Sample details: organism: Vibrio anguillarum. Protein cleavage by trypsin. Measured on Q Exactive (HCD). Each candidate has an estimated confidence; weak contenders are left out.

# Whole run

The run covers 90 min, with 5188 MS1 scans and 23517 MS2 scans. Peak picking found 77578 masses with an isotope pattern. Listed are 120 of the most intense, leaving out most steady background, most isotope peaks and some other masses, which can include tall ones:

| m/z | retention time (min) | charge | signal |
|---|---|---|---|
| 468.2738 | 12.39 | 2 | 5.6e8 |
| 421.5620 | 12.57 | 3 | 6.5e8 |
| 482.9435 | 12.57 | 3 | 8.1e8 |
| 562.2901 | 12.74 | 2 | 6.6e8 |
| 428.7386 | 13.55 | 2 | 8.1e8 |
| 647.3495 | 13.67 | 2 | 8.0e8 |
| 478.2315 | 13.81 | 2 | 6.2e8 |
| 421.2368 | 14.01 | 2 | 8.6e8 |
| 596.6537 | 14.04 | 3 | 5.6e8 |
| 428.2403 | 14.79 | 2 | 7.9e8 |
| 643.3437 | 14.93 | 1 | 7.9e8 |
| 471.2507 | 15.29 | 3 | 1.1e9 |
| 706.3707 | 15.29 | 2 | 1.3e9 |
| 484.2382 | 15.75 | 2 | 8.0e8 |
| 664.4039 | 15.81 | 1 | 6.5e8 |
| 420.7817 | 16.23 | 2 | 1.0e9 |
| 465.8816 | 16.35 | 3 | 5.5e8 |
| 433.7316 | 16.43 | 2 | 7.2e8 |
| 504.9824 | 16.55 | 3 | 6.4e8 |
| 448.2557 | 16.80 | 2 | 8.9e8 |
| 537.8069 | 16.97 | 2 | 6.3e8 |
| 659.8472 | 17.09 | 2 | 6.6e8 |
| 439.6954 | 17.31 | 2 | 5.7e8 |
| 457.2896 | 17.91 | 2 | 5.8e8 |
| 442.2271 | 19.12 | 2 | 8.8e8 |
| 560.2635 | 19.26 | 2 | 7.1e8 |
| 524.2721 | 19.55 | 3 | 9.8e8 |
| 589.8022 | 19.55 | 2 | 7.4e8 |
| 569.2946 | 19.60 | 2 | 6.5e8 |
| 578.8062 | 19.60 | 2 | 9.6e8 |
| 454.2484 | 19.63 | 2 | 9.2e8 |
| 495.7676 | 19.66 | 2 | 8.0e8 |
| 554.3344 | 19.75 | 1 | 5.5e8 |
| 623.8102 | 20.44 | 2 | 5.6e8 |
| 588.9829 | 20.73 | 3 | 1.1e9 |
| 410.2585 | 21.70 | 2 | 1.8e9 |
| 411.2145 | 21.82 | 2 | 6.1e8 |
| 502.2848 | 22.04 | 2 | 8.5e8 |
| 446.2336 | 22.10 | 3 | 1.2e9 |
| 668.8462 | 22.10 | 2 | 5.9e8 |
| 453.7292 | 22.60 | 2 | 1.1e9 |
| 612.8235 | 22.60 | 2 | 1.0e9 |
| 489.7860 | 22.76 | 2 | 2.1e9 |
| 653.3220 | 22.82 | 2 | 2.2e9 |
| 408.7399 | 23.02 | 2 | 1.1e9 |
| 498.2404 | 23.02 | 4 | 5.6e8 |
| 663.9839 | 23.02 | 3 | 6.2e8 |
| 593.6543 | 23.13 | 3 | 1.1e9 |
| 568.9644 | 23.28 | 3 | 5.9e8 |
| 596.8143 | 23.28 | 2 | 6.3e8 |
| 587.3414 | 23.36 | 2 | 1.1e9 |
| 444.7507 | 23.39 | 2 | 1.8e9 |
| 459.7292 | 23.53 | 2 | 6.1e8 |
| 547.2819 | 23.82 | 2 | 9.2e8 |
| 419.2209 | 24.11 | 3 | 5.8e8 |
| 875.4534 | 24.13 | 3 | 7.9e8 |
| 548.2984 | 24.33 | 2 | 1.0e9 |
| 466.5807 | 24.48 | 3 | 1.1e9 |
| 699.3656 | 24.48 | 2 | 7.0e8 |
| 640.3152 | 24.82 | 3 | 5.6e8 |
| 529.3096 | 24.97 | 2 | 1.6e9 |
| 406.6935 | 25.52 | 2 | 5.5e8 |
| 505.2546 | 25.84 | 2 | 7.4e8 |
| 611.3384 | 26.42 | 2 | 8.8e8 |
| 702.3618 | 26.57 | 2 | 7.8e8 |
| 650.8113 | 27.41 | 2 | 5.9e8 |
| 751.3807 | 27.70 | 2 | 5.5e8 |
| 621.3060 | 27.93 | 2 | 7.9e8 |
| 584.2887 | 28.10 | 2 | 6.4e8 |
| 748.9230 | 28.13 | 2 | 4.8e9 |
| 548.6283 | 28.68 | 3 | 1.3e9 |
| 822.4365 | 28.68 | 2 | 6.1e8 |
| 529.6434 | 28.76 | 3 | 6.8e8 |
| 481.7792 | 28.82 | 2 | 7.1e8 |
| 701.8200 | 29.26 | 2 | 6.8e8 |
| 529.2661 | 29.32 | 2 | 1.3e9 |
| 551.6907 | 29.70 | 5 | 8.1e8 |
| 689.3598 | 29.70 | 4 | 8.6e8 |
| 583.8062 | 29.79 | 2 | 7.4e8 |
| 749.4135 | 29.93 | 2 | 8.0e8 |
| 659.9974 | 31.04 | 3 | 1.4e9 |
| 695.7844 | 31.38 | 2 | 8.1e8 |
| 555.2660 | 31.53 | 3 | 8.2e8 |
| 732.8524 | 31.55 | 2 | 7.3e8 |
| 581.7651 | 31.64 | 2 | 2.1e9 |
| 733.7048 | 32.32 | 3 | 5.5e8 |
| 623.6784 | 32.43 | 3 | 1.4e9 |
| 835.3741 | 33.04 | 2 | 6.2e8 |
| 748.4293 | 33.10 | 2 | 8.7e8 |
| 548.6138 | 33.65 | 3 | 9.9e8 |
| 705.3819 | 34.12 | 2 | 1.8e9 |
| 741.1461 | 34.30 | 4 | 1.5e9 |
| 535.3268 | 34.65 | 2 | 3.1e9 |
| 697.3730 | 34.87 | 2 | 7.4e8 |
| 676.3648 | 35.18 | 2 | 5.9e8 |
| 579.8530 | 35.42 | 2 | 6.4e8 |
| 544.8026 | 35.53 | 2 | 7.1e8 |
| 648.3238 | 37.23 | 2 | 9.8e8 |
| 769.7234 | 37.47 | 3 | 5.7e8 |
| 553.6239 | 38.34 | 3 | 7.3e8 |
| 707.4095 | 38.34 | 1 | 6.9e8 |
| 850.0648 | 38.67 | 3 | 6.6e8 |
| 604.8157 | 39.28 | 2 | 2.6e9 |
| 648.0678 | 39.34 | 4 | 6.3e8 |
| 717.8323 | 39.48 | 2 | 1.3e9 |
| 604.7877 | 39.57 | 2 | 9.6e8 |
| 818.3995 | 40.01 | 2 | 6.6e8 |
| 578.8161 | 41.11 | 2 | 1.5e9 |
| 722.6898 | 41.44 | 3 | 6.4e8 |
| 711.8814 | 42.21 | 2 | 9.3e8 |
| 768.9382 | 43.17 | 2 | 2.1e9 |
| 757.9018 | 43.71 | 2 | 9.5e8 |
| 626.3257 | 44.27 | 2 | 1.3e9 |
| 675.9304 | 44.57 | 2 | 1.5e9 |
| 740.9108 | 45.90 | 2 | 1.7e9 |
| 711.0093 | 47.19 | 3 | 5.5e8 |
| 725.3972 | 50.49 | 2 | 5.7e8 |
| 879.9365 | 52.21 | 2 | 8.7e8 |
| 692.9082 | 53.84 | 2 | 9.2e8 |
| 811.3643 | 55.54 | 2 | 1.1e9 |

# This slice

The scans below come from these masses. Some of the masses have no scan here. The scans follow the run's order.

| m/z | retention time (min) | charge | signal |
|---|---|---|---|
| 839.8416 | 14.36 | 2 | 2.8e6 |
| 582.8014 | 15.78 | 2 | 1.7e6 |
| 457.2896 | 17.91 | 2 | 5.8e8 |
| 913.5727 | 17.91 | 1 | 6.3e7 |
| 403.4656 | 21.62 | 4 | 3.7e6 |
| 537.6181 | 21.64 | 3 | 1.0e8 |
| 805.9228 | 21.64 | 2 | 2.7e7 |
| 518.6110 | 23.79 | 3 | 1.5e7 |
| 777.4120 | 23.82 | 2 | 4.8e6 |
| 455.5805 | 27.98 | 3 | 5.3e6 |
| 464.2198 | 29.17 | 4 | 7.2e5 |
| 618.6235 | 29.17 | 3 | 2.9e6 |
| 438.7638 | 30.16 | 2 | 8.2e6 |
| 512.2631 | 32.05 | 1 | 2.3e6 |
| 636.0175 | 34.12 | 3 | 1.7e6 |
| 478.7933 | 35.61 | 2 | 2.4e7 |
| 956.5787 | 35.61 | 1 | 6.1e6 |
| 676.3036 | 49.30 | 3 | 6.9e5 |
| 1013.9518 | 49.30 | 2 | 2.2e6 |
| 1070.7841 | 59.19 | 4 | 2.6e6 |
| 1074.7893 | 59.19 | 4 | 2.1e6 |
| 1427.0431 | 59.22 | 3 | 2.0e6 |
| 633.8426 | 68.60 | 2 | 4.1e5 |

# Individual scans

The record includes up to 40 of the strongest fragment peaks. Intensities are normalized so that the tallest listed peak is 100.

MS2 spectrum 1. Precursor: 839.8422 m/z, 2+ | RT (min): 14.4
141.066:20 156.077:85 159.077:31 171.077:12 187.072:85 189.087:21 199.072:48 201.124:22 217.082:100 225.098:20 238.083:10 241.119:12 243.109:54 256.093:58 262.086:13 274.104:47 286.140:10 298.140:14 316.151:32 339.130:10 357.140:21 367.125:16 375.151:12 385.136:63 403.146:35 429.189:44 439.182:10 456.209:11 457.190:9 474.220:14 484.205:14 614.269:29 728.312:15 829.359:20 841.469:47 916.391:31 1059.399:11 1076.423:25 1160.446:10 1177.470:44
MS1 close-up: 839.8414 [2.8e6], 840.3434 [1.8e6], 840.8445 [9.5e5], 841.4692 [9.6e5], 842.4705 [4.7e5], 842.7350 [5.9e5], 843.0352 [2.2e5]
Identified fragments:
217.082,internal-ES
156.077,y1
187.072,b2
385.136,b4-H2O
256.093,b3-H2O
243.109,y2
199.072,internal-ES-H2O
274.104,b3
1177.470,y10
429.189,y3
403.146,b4
316.151,internal-SEV
159.077,a2
916.391,y8
614.269,y5
1076.423,y9
201.124,internal-VT
189.087,internal-ST
225.098,y2-H2O
829.359,y7
728.312,y6
484.205,b5-H2O
298.140,internal-SEV-H2O
262.086,internal-TC[Carbamidomethyl]
171.077,internal-ST-H2O
375.151,a4
1059.399,y9-NH3
1160.446,y10-NH3
Best hit: GESEVTC[Carbamidomethyl]STNGQWSH (high)

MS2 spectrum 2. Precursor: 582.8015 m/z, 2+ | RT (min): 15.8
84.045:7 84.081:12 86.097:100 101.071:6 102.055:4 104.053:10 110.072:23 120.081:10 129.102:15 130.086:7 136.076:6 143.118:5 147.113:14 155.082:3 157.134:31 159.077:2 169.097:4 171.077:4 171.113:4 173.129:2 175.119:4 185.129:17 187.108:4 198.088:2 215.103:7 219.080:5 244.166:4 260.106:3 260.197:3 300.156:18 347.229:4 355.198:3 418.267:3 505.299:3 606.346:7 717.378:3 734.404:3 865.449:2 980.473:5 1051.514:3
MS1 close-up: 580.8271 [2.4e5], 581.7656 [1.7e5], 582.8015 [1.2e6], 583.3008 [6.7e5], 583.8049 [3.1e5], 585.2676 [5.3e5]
Identified fragments:
86.097,Imm-L/I
157.134,a2
300.156,b3
185.129,b2
129.102,y1-H2O
147.113,y1
84.081,Imm-K-NH3
104.053,Imm-M
606.346,y6
84.045,Imm-Q-NH3
130.086,y1-NH3
101.071,Imm-Q
980.473,y9
347.229,y3
734.404,y7
260.106,internal-MQ
505.299,y5
260.197,y2
418.267,y4
1051.514,y10
717.378,y7-NH3
865.449,y8
159.077,internal-SA
Best hit: IADMQTSASLK (high)

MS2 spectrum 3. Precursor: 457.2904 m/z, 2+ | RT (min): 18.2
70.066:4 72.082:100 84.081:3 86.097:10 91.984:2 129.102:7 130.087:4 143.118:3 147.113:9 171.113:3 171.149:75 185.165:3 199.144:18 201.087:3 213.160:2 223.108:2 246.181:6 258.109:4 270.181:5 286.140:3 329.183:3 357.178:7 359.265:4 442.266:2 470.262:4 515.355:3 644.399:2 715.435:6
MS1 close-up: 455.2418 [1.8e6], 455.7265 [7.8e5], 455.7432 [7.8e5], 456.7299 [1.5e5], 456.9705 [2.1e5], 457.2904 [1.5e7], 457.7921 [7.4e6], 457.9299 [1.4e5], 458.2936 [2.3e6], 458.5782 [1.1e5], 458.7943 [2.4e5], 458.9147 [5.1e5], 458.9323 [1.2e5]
Identified fragments:
72.082,Imm-V
171.149,a2
199.144,b2
86.097,Imm-L/I
147.113,y1
129.102,y1-H2O
357.178,internal-VAEG
246.181,y2
715.435,y7
270.181,b3
130.087,y1-NH3
359.265,y3
258.109,internal-AEG
201.087,internal-AE
84.081,Imm-K-NH3
515.355,y5
286.140,internal-EGV
185.165,internal-VL-CO
171.113,internal-VA
143.118,internal-VA-CO
644.399,y6
213.160,internal-VL
Best hit: VVAEGVLVK (high)

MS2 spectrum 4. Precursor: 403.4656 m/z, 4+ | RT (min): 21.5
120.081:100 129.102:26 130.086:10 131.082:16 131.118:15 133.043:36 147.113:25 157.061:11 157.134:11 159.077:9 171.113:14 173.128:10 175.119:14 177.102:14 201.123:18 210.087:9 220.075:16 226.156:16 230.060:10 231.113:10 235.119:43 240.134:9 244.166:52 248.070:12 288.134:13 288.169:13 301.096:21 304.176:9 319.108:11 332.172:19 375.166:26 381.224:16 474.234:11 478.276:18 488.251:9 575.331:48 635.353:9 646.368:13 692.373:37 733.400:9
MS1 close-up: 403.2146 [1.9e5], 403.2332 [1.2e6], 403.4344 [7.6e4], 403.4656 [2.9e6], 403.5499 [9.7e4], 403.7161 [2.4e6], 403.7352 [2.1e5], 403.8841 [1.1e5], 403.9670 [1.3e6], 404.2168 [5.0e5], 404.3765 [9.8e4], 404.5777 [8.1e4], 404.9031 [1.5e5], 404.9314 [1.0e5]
Identified fragments:
120.081,Imm-F
244.166,y2
575.331,y5
235.119,internal-PH
133.043,Imm-C(cam)
129.102,y1-H2O
147.113,y1
301.096,internal-C[Carbamidomethyl]SA-H2O
332.172,internal-PPH
201.123,b2
478.276,y4
381.224,y3
220.075,internal-C[Carbamidomethyl]S-CO
226.156,y2-H2O
131.082,internal-SA-CO
288.169,y5++
646.368,y6
248.070,internal-C[Carbamidomethyl]S
319.108,internal-C[Carbamidomethyl]SA
173.128,a2
230.060,internal-C[Carbamidomethyl]S-H2O
130.086,y1-NH3
733.400,y7
240.134,b3-H2O
488.251,b5-H2O
159.077,internal-SA
Best hit: LSGFTVIC[Carbamidomethyl]SAPPHPK (high)

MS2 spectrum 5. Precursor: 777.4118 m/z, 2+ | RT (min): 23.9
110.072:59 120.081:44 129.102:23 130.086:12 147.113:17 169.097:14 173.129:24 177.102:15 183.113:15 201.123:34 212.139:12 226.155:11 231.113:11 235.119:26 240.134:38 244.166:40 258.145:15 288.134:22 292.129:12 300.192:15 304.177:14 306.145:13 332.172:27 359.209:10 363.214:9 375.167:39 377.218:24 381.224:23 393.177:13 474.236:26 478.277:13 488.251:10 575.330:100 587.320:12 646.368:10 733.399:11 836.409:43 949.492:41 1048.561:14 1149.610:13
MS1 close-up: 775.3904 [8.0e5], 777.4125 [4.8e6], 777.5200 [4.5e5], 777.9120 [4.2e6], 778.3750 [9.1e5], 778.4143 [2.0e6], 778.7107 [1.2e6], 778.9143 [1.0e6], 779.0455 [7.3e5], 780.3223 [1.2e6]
Against scan 4, the neutral mass is about 57.02 Da lighter. Recurring here: that scan's b2, y1, y2, y3, y4, y5, y6 and y7.
Identified fragments:
575.330,y5
110.072,Imm-H
120.081,Imm-F
836.409,y8
949.492,y9
244.166,y2
240.134,b3-H2O
201.123,b2
332.172,internal-PPH
235.119,internal-PH
173.129,a2
129.102,y1-H2O
381.224,y3
288.134,internal-GFT-H2O
147.113,y1
258.145,b3
183.113,b2-H2O
169.097,internal-AP
1048.561,y10
306.145,internal-GFT
393.177,internal-SGFT
1149.610,y11
478.277,y4
587.320,b6-H2O
130.086,y1-NH3
292.129,internal-SGF
733.399,y7
226.155,y2-H2O
488.251,b5-H2O
646.368,y6
363.214,y3-H2O
Best hit: LSGFTVICSAPPHPK (high)

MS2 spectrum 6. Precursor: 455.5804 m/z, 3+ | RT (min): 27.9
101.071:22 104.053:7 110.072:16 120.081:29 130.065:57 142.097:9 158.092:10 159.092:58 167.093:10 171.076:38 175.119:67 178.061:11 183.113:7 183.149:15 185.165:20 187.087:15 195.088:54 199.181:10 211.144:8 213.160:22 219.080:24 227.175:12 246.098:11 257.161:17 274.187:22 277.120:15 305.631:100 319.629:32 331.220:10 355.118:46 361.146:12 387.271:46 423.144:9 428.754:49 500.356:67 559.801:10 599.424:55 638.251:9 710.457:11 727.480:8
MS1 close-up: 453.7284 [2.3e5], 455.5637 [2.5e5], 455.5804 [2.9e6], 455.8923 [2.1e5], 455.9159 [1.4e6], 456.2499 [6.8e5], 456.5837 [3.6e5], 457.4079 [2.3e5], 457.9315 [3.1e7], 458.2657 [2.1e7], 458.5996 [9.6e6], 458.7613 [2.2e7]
Identified fragments:
500.356,y4
175.119,y1
159.092,Imm-W
599.424,y5
195.088,b2
387.271,y3
355.118,b3
319.629,b5++
101.071,Imm-Q
213.160,internal-VL
274.187,y2
185.165,internal-VL-CO
257.161,y2-NH3
110.072,Imm-H
227.175,internal-LL
178.061,b3++
710.457,y6-NH3
167.093,a2
199.181,internal-LL-CO
158.092,y1-NH3
638.251,b5
727.480,y6
Best hit: GHC[Carbamidomethyl]PWQVLLVR (high)

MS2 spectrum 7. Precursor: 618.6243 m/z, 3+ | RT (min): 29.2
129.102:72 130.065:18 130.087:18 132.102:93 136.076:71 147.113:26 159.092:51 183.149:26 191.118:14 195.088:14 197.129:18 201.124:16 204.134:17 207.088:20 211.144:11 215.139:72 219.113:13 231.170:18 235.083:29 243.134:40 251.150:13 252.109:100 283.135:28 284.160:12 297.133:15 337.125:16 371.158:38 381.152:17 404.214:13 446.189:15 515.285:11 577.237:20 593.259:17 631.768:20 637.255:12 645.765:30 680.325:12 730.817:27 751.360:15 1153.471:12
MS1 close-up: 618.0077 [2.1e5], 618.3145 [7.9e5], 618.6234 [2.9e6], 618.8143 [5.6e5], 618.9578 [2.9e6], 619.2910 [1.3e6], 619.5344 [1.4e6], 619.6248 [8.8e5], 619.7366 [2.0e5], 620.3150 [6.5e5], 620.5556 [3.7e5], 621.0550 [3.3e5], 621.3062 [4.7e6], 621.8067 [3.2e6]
Identified fragments:
252.109,b2
132.102,y1
136.076,Imm-Y
159.092,Imm-W
371.158,b3-H2O
645.765,b10++
235.083,b2-NH3
730.817,b12++
577.237,b9++
231.170,y2
593.259,b5
381.152,internal-NEH
297.133,b5++
446.189,b4
195.088,b3++
251.150,internal-HL
1153.471,b9
637.255,b10-NH3++
Best hit: HNHGFMWNEHLGYVL (high)

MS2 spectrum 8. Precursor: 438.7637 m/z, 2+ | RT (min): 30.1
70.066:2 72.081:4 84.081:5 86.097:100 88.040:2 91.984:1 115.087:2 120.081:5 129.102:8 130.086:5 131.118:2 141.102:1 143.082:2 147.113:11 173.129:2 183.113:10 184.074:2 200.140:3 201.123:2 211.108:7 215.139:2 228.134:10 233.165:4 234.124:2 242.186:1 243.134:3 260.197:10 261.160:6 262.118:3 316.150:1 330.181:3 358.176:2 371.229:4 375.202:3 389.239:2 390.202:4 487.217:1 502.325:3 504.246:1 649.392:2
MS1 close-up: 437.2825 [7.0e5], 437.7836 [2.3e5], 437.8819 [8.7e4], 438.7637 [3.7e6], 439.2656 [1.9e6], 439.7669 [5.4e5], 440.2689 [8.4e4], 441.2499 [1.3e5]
Identified fragments:
86.097,Imm-L/I
147.113,y1
260.197,y2
228.134,b2
129.102,y1-H2O
211.108,b2-NH3
261.160,internal-FL
130.086,y1-NH3
120.081,Imm-F
84.081,Imm-K-NH3
371.229,y3-H2O
233.165,internal-FL-CO
390.202,internal-FLE
243.134,internal-LE
502.325,y4
262.118,internal-NF
200.140,a2
375.202,b3
389.239,y3
649.392,y5
234.124,internal-NF-CO
358.176,b3-NH3
215.139,internal-LE-CO
504.246,internal-NFLE
242.186,y2-H2O
Best hit: INFLEIK (medium); else LNFLEIK (very low)

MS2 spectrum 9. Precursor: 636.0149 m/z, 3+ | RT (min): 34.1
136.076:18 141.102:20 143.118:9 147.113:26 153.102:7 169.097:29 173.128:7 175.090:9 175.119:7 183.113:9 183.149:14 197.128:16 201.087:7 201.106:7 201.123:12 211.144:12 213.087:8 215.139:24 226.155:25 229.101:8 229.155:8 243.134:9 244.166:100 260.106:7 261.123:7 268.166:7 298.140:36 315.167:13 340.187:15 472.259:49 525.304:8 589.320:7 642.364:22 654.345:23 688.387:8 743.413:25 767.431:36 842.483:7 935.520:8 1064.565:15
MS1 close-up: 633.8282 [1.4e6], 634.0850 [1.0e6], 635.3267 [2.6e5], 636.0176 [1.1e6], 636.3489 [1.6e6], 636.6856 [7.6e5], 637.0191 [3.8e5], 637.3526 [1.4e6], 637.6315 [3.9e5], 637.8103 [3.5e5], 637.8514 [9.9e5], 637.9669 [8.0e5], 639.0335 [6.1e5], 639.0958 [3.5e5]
Identified fragments:
244.166,y2
472.259,y4
767.431,b7
298.140,b3-NH3
169.097,b2-NH3
147.113,y1
743.413,y7
226.155,y2-H2O
215.139,internal-IE-CO
654.345,b6
642.364,y6
340.187,internal-EPI
1064.565,b10
183.149,internal-PI-CO
315.167,b3
211.144,internal-PI
201.123,internal-VT
183.113,internal-VT-H2O
243.134,internal-IE
229.101,internal-PM
935.520,b9
525.304,b5
173.128,internal-VT-CO
268.166,internal-GLP
201.106,internal-PM-CO
201.087,internal-AE
842.483,y8
Best hit: KGEPIEIPAEVTGLPMPK (fairly high)

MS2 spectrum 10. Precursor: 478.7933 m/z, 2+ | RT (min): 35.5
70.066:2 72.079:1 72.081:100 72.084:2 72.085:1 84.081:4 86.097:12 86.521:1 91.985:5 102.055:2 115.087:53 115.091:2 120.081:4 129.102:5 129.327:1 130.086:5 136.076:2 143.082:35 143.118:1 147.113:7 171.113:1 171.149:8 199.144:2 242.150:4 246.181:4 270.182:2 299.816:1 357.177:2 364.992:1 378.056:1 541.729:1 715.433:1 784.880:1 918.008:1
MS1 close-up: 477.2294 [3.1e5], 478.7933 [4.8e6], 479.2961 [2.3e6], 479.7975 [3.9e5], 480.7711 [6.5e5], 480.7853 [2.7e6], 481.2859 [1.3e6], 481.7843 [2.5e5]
Relative to scan 3, this peptide measures about 43.01 Da heavier. The peaks in common include that scan's y1, y2 and y7. Moved by the same mass: that scan's b2 to 242.150.
Identified fragments:
72.081,Imm-V
115.087,a1
143.082,b1
86.097,Imm-L/I
147.113,y1
130.086,y1-NH3
129.102,y1-H2O
84.081,Imm-K-NH3
242.150,b2
246.181,y2
270.182,internal-GVL
357.177,internal-VAEG
102.055,Imm-E
715.433,y7
143.118,internal-VA-CO
171.113,internal-VA
Best hit: [Carbamyl]-VVAEGVLVK (fairly high)

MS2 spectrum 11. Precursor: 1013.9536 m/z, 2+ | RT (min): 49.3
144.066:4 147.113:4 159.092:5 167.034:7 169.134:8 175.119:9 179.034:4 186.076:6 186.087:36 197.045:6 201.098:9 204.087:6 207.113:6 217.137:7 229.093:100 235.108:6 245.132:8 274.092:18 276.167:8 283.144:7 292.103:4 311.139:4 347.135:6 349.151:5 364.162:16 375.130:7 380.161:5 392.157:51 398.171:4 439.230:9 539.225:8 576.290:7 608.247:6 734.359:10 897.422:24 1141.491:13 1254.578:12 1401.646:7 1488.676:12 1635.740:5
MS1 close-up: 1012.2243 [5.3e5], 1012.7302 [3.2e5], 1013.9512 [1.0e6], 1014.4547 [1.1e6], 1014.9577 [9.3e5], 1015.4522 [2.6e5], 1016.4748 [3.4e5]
Identified fragments:
229.093,b2
392.157,b3
897.422,y7
364.162,a3
1141.491,y9
1254.578,y10
1488.676,y12
734.359,y6
201.098,a2
439.230,y3
175.119,y1
539.225,b4
276.167,y2
1401.646,y11
576.290,y4
375.130,b3-NH3
283.144,internal-YF-CO
235.108,internal-FS
608.247,b5-H2O
207.113,internal-FS-CO
380.161,internal-YFS-H2O
1635.740,y13
311.139,internal-YF
398.171,internal-YFS
Best hit: [Carbamyl]-GQYFSFLEDYGTHYTR (fairly high)

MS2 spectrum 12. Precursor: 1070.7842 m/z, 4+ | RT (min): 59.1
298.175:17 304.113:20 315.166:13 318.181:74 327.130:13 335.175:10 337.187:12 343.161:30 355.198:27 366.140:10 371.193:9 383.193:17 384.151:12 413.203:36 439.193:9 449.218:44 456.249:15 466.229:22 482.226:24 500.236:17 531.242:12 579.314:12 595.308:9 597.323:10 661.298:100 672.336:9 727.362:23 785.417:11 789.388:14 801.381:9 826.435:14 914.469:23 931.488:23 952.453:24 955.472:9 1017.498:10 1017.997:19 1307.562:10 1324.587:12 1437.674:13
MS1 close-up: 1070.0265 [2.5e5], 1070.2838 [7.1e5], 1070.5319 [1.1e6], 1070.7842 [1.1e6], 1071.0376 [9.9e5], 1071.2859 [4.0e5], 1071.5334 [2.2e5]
Identified fragments:
661.298,y6
318.181,b3
449.218,y4
413.203,internal-PVTD
343.161,internal-NVE
952.453,y8
931.488,b9
914.469,b9-NH3
304.113,internal-TDS
1017.997,y18++ M+1
383.193,internal-PDGI
298.175,internal-PVT
500.236,internal-PVTDS
456.249,internal-INVE
789.388,y7
315.166,internal-LNS
1437.674,y12
327.130,internal-NPD
1324.587,y11
384.151,internal-NPDG
785.417,b8-NH3
1017.498,y18++
597.323,internal-PDGITL
335.175,y3
1307.562,y11-NH3
371.193,internal-LQE
672.336,b7-NH3
Best hit: VFALNSGLEPVTDSINVEIMNPDGITLLQEDYKPDNGMK isolated at M+3 (medium); else VFALNSGLEPVTDSINVEIMN[Deamidated]PDGITLLQEDYKPDNGMK isolated at M+2 (very low); else VFALNSGLEPVTDSIN[Deamidated]VEIMNPDGITLLQEDYKPDNGMK isolated at M+2 (very low)

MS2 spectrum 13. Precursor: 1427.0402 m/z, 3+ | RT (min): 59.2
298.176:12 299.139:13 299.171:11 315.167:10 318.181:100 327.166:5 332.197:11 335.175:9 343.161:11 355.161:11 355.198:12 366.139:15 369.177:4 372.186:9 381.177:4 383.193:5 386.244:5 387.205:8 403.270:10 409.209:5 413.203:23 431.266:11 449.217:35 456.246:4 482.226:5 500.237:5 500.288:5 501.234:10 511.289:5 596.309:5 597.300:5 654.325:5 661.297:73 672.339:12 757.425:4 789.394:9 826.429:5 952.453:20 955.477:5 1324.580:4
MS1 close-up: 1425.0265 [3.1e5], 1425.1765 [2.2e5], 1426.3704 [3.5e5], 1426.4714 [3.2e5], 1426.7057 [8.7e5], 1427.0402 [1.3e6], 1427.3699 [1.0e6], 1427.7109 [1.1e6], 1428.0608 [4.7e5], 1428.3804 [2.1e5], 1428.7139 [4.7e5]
Identified fragments:
318.181,b3
661.297,y6
449.217,y4
413.203,internal-PVTD
952.453,y8
672.339,b7-H2O
298.176,internal-PVT
343.161,internal-NVE
332.197,internal-FAL
431.266,b4
403.270,a4
315.167,internal-SIN
789.394,y7
335.175,y3
500.237,internal-PVTDS
383.193,internal-PDGI
1324.580,y11
456.246,internal-INVE
Best hit: VFALN[Deamidated]SGLEPVTDSINVEIMNPDGITLLQEDYKPDNGMK isolated at M+1 (very low); else VFALNSGLEPVTDSINVEIMNPDGITLLQEDYKPDNGMK isolated at M+2 (very low); else VFALNSGLEPVTDSIN[Deamidated]VEIMNPDGITLLQEDYKPDNGMK isolated at M+1 (very low)

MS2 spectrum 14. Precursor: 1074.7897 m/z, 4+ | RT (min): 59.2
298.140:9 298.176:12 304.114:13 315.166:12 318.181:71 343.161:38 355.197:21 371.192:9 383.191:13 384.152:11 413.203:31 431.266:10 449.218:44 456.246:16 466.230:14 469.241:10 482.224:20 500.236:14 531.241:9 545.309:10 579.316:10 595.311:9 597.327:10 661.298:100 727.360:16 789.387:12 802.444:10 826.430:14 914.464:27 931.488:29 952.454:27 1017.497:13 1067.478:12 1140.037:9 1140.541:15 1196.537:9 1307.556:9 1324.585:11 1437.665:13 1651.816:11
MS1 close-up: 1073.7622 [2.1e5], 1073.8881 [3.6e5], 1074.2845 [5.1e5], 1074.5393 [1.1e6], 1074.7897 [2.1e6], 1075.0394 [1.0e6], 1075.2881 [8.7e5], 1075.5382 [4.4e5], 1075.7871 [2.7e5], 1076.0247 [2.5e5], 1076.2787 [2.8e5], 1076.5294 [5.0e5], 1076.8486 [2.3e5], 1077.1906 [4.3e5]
Identified fragments:
661.298,y6
318.181,b3
449.218,y4
343.161,internal-NVE
413.203,internal-PVTD
931.488,b9
952.454,y8
914.464,b9-NH3
456.246,internal-INVE
500.236,internal-PVTDS
1437.665,y12
304.114,internal-TDS
383.191,internal-PDGI
1017.497,y18++
298.176,internal-PVT
315.166,internal-LNS
789.387,y7
1067.478,y9
384.152,internal-NPDG
1324.585,y11
431.266,b4
545.309,b5
802.444,b8
597.327,internal-PDGITL
371.192,internal-LQE
1307.556,y11-NH3
1196.537,y10
Best hit: VFALNSGLEPVTDSINVEIM[Oxidation]NPDGITLLQEDYKPDNGMK isolated at M+3 (medium)

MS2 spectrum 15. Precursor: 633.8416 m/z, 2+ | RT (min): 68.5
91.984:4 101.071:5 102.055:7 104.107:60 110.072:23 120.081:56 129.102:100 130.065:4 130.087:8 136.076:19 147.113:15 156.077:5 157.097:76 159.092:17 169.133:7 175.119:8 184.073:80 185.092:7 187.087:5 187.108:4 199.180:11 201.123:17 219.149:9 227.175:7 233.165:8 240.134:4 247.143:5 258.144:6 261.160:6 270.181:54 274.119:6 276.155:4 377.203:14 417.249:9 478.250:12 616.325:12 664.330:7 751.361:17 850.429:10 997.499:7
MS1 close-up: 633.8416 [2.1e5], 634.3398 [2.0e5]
Identified fragments:
129.102,a1
157.097,b1
120.081,Imm-F
270.181,b2
159.092,Imm-W
751.361,y6
147.113,y1
377.203,y3
478.250,y4
850.429,y7
219.149,internal-FV-CO
417.249,b3
233.165,internal-LF-CO
130.087,y1-NH3
997.499,y8
102.055,Imm-E
664.330,y5
261.160,internal-LF
258.144,y2-H2O
274.119,internal-SW
247.143,internal-FV
276.155,y2
187.108,internal-VS
Best hit: [Carbamyl]-ILFVSWTTEK (fairly high)

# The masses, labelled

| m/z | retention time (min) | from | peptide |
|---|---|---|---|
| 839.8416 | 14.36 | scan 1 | GESEVTC[Carbamidomethyl]STNGQWSH |
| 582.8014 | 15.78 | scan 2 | IADMQTSASLK |
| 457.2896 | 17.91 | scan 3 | VVAEGVLVK |
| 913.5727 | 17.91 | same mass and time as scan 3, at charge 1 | VVAEGVLVK |
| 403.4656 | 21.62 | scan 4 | LSGFTVIC[Carbamidomethyl]SAPPHPK |
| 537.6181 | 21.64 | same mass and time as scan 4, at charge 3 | LSGFTVIC[Carbamidomethyl]SAPPHPK |
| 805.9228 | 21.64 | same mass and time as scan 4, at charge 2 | LSGFTVIC[Carbamidomethyl]SAPPHPK |
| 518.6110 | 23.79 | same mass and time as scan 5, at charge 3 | LSGFTVICSAPPHPK |
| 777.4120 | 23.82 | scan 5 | LSGFTVICSAPPHPK |
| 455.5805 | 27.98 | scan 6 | GHC[Carbamidomethyl]PWQVLLVR |
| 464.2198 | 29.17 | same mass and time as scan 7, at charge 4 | HNHGFMWNEHLGYVL |
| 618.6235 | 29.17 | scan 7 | HNHGFMWNEHLGYVL |
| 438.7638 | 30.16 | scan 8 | INFLEIK (I or L uncertain) |
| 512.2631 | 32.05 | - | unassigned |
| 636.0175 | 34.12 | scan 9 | KGEPIEIPAEVTGLPMPK |
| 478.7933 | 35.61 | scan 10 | [Carbamyl]-VVAEGVLVK |
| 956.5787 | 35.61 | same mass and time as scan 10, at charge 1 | [Carbamyl]-VVAEGVLVK |
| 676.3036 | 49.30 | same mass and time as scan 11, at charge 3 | [Carbamyl]-GQYFSFLEDYGTHYTR |
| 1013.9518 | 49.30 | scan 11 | [Carbamyl]-GQYFSFLEDYGTHYTR |
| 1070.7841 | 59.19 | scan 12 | VFALNSGLEPVTDSINVEIMNPDGITLLQEDYKPDNGMK isolated at M+3 (uncertain) |
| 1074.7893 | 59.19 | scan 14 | VFALNSGLEPVTDSINVEIM[Oxidation]NPDGITLLQEDYKPDNGMK isolated at M+3 (uncertain) |
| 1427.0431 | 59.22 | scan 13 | VFALN[Deamidated]SGLEPVTDSINVEIMNPDGITLLQEDYKPDNGMK isolated at M+1 (only a guess) |
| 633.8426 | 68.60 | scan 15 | [Carbamyl]-ILFVSWTTEK |